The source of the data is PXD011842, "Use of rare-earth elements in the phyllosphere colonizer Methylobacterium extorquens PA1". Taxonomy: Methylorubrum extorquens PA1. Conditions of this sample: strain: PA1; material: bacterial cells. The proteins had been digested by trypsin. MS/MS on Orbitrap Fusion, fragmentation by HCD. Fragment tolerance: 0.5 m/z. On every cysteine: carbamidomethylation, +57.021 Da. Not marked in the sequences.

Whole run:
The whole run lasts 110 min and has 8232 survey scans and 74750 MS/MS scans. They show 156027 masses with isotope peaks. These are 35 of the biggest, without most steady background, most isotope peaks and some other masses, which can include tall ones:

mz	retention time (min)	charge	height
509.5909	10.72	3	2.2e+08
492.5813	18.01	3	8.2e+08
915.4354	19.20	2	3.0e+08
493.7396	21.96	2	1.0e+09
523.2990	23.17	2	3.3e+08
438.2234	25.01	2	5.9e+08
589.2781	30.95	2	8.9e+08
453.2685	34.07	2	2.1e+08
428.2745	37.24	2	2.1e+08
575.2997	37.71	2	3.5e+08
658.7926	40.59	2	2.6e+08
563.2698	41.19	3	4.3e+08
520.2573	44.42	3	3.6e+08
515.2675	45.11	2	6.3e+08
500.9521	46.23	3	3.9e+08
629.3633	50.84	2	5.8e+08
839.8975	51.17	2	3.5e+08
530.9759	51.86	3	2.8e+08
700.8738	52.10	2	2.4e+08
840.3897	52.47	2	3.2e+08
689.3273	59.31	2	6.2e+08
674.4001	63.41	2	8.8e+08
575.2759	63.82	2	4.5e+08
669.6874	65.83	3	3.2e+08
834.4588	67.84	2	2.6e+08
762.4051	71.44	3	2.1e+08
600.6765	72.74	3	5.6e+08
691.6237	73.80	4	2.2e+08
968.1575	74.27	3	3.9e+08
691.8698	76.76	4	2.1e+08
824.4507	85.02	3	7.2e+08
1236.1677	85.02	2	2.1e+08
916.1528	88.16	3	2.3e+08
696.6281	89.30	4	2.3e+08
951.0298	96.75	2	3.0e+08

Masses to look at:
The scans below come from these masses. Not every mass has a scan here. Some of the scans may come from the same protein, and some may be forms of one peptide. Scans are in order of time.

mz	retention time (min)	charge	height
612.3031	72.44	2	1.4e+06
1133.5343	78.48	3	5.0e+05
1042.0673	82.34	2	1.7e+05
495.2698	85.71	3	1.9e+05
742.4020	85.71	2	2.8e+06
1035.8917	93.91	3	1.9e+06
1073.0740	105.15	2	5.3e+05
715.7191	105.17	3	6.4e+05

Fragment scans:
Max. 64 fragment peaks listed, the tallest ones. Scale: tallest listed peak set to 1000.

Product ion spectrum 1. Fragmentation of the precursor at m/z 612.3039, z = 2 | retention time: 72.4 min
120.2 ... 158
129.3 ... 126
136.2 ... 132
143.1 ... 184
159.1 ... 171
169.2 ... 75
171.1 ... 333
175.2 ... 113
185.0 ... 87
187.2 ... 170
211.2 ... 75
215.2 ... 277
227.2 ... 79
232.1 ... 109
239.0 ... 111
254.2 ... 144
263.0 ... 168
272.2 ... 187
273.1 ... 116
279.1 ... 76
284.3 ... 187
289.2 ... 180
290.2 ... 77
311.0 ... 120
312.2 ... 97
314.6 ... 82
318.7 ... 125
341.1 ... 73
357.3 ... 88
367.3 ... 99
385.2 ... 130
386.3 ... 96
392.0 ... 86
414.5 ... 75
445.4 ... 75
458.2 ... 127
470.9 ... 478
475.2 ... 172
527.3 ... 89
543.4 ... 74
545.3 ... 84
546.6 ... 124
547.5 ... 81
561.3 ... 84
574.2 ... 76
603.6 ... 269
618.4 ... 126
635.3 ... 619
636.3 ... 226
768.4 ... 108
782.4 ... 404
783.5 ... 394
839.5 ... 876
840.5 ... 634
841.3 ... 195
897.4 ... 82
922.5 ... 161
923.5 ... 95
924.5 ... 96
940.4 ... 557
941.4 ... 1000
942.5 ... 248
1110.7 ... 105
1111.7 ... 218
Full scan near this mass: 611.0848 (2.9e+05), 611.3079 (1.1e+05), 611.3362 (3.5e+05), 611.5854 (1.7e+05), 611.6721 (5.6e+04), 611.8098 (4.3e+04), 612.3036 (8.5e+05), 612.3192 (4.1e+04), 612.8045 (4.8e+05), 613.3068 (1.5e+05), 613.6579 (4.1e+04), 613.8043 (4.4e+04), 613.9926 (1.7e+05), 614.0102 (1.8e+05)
Assignment: LGITGFCWGGR (confident)
Fragment matches: [(839.5, "y7"), (635.3, "y5"), (940.4, "y8"), (470.9, "y8(2+)"), (782.4, "y6"), (171.1, "b2"), (215.2, "y2-NH3"), (603.6, "precursor-H2O(2+)"), (636.3, "y5 isotope"), (272.2, "y3-NH3"), (284.3, "b3"), (143.1, "a2"), (289.2, "y3"), (475.2, "y4"), (159.1, "immonium W"), (922.5, "y8-H2O"), (120.2, "immonium F"), (385.2, "b4"), (458.2, "y4-NH3"), (175.2, "y1"), (232.1, "y2"), (1110.7, "y10"), (367.3, "b4-H2O"), (923.5, "y8-H2O isotope"), (527.3, "y9(2+)"), (357.3, "a4"), (392.0, "y6(2+)")]

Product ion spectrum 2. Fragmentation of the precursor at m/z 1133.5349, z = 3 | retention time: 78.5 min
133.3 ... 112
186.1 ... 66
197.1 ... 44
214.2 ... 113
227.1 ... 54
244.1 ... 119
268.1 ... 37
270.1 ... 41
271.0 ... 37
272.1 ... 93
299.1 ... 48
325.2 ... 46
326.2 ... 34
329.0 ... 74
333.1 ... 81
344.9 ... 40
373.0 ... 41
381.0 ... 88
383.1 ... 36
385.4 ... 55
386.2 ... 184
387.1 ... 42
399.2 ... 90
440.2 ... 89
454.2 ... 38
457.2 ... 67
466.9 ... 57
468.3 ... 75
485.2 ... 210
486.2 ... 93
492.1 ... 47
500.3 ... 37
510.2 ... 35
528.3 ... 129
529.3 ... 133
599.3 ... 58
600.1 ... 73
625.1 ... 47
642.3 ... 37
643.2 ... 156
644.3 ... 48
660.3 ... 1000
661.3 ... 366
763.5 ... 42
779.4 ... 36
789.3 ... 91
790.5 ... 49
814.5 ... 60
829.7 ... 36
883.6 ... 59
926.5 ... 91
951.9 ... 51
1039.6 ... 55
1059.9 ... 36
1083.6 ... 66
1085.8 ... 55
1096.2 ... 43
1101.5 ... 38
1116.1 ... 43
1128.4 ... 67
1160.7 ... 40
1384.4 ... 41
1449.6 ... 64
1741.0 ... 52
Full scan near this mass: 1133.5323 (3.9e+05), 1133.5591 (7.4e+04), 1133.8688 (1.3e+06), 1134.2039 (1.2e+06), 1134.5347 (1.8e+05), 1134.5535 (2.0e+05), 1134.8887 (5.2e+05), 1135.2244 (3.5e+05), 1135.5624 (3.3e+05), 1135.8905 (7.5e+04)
Assignment: DGVNVPSTIEAPTPVASAASTRPEVYEPGDEEN (fairly confident)
Fragment matches: [(660.3, "y6"), (661.3, "y6 isotope"), (485.2, "b5"), (386.2, "b4"), (643.2, "y6-NH3"), (244.1, "y2-H2O or a3"), (133.3, "y1"), (272.1, "b3"), (486.2, "b5 isotope"), (789.3, "y7"), (468.3, "b5-NH3"), (1083.6, "b11"), (883.6, "b9"), (790.5, "y7 isotope"), (644.3, "y6-NH3 isotope"), (387.1, "b4 isotope"), (642.3, "y6-H2O")]

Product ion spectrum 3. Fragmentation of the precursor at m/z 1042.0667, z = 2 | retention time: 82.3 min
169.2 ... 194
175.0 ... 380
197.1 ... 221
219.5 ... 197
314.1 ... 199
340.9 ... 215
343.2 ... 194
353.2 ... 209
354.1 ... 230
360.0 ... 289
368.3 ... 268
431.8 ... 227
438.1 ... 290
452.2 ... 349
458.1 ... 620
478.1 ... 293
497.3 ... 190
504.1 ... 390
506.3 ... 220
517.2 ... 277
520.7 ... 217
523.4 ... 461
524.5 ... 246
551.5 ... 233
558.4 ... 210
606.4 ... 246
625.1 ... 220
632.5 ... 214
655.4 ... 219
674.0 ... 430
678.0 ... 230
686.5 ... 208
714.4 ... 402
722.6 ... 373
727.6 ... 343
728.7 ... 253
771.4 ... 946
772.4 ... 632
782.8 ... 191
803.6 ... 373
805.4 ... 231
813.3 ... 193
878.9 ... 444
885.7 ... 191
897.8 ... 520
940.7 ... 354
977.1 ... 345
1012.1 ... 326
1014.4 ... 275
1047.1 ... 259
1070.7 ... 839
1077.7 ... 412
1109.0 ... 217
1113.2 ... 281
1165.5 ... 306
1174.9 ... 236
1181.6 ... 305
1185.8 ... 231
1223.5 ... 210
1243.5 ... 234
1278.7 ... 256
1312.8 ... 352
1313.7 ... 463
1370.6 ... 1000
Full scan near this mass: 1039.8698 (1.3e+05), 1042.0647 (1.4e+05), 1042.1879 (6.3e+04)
Assignment: APVLGLYGGADQGIPVATIDR (confident)
Fragment matches: [(771.4, "y7 or b8"), (714.4, "b7"), (504.1, "y4"), (175.0, "y1"), (1312.8, "y13"), (1181.6, "b13-H2O"), (438.1, "b5"), (1014.4, "b11"), (551.5, "b6"), (353.2, "a4"), (686.5, "a7"), (169.2, "b2")]

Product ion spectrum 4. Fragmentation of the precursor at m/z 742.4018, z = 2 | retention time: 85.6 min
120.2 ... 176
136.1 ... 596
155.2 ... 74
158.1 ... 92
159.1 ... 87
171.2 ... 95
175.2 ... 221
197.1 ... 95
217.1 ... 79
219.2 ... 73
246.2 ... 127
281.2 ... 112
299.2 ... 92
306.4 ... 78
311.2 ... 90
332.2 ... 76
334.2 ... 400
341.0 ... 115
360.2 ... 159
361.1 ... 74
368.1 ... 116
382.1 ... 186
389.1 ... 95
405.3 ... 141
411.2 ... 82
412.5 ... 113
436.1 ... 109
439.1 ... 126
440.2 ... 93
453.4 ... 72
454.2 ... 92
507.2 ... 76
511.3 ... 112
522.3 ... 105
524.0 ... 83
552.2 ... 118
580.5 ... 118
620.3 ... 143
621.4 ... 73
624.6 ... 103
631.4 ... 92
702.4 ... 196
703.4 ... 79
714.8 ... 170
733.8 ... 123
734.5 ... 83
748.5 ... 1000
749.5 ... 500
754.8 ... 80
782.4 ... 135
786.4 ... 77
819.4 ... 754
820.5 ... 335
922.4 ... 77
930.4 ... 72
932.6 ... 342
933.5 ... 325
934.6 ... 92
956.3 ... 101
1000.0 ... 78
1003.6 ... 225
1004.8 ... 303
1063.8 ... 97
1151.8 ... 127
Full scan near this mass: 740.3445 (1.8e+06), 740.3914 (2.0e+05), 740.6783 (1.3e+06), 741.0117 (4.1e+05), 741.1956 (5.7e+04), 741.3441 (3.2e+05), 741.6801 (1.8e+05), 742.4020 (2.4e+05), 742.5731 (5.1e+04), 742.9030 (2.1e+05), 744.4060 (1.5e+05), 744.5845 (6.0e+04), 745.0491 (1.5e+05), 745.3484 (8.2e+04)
Assignment: LGYFALAPELYAR (confident)
Fragment matches: [(748.5, "y6"), (819.4, "y7"), (136.1, "immonium Y"), (749.5, "y6 isotope"), (334.2, "b3"), (932.6, "y8"), (820.5, "y7 isotope"), (1003.6, "y9"), (175.2, "y1"), (120.2, "immonium F"), (246.2, "y2"), (552.2, "b5"), (522.3, "y4"), (171.2, "b2"), (158.1, "y1-NH3"), (306.4, "a3"), (453.4, "a4")]

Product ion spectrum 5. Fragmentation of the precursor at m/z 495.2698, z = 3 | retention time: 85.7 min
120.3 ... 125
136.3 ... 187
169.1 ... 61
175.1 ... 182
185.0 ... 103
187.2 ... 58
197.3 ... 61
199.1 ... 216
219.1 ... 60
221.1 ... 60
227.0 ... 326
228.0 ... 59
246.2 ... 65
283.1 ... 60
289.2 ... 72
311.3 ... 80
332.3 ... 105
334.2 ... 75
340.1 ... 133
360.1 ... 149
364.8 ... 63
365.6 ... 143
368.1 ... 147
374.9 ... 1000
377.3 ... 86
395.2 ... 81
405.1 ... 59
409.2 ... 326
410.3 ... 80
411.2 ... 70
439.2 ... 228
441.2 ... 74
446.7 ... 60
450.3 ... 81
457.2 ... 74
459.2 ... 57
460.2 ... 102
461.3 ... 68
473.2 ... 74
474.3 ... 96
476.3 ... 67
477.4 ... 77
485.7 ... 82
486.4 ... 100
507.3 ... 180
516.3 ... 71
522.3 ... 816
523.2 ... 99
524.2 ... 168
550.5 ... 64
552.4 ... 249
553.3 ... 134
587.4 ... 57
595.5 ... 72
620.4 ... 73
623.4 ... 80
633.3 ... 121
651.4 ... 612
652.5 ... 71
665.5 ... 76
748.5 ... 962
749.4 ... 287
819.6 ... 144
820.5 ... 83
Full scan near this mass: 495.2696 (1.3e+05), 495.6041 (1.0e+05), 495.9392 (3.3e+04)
Same neutral mass as scan 4, at another charge and at about the same time. The peaks in common include that scan's b3, b5, y1, y2, y4, y6 and y7.
Assignment: LGYFALAPELYAR (confident)
Fragment matches: [(374.9, "y6(2+)"), (748.5, "y6"), (522.3, "y4"), (651.4, "y5"), (409.2, "y3"), (749.4, "y6 isotope"), (552.4, "b5"), (136.3, "immonium Y"), (175.1, "y1"), (819.6, "y7"), (633.3, "y5-H2O"), (523.2, "y4 isotope"), (820.5, "y7 isotope"), (665.5, "b6"), (334.2, "b3"), (652.5, "y5 isotope"), (246.2, "y2")]

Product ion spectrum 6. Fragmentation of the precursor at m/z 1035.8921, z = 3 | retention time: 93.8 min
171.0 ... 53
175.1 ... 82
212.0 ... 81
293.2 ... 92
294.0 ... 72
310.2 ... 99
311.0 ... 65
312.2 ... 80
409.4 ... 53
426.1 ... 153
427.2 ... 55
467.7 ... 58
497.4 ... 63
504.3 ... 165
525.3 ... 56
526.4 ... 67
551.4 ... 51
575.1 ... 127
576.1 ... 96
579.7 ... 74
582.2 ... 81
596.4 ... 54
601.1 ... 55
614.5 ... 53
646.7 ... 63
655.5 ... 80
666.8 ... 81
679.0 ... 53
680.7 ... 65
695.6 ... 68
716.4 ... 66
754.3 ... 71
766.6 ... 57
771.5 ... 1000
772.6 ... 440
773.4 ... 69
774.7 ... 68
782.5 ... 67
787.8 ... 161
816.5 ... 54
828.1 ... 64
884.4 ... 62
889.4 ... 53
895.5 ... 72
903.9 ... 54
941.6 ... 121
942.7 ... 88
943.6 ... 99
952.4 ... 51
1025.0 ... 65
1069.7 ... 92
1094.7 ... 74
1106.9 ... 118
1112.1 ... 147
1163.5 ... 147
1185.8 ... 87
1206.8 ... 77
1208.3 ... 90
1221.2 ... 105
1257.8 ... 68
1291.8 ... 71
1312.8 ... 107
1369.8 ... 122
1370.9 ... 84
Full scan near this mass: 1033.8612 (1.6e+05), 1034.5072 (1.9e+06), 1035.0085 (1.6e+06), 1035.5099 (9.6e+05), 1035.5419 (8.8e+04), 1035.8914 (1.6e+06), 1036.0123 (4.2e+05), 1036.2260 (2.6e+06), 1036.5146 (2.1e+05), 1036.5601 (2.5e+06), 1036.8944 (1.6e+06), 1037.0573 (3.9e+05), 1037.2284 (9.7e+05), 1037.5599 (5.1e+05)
Compared with scan 3, this peptide measures about 1022.54 Da heavier. Recurring here: that scan's y1, y4 and y13.
Assignment: NPVDVAADLKAPVLGLYGGADQGIPVATIDR (confident)
Fragment matches: [(771.5, "y7"), (772.6, "y7 isotope"), (504.3, "y4"), (787.8, "b16(2+)"), (426.1, "b4"), (575.1, "y5"), (1369.8, "y14"), (941.6, "y9"), (1312.8, "y13"), (293.2, "b3-H2O"), (1069.7, "y10"), (942.7, "y9 isotope"), (1370.9, "y14 isotope"), (175.1, "y1"), (212.0, "b2"), (1094.7, "b11"), (895.5, "b9"), (782.5, "b8"), (884.4, "y8"), (525.3, "b5"), (427.2, "b4 isotope")]

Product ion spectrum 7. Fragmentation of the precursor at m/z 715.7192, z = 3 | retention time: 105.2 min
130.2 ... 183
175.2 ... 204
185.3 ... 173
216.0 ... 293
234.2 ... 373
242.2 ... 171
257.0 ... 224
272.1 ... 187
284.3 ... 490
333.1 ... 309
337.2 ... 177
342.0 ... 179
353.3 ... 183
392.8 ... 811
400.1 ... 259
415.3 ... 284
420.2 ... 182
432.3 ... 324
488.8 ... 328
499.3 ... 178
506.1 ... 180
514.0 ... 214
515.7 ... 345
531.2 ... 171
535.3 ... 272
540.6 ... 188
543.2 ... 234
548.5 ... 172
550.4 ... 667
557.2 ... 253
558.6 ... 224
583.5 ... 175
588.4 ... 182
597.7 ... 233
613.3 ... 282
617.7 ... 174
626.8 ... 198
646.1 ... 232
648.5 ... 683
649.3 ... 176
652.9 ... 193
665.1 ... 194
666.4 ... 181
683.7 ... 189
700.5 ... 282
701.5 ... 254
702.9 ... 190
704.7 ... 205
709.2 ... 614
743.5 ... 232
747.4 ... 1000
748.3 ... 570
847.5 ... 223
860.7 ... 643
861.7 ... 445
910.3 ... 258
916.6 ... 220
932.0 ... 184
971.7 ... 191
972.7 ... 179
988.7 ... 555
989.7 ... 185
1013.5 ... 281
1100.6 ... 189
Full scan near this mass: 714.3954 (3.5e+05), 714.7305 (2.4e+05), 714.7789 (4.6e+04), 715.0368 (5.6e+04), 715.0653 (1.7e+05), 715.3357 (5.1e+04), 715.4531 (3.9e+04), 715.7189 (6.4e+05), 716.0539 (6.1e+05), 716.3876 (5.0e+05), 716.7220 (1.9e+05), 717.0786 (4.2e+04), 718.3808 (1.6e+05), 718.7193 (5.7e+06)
Assignment: QGDVSTLTNIQQIVSEVVSK (confident)
Fragment matches: [(747.4, "y7"), (648.5, "y6"), (860.7, "y8"), (748.3, "y7 isotope"), (988.7, "y9"), (284.3, "b3-NH3"), (861.7, "y8 isotope"), (234.2, "y2"), (515.7, "b10(2+)"), (432.3, "y4"), (333.1, "y3"), (415.3, "y4-NH3"), (400.1, "b4"), (916.6, "b9"), (971.7, "y9-NH3 or y18-H2O(2+)"), (989.7, "y9 isotope"), (130.2, "y1-NH3"), (588.4, "b6"), (649.3, "y6 isotope")]

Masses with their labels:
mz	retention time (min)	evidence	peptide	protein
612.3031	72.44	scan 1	LGITGFCWGGR	Dienelactone hydrolase family protein (A0AAX3WMI3)
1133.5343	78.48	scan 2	DGVNVPSTIEAPTPVASAASTRPEVYEPGDEEN	L,D-transpeptidase family protein (A0A1P8QIM4)
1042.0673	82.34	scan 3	APVLGLYGGADQGIPVATIDR	Dienelactone hydrolase family protein (A0AAX3WMI3)
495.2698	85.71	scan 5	LGYFALAPELYAR	Dienelactone hydrolase family protein (A0AAX3WMI3)
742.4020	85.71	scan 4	LGYFALAPELYAR	Dienelactone hydrolase family protein (A0AAX3WMI3)
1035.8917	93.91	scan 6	NPVDVAADLKAPVLGLYGGADQGIPVATIDR	a variant or close relative of Dienelactone hydrolase family protein (A0AAX3WMI3)
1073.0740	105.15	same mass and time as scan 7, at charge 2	QGDVSTLTNIQQIVSEVVSK	Dienelactone hydrolase family protein (A0AAX3WMI3)
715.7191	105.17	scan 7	QGDVSTLTNIQQIVSEVVSK	Dienelactone hydrolase family protein (A0AAX3WMI3)

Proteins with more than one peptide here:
- Scans 1, 3, 4, 5, 6 and 7: 5 peptides of Dienelactone hydrolase family protein (KEC54_10230, A0AAX3WMI3, Methylorubrum extorquens) or of its close relatives.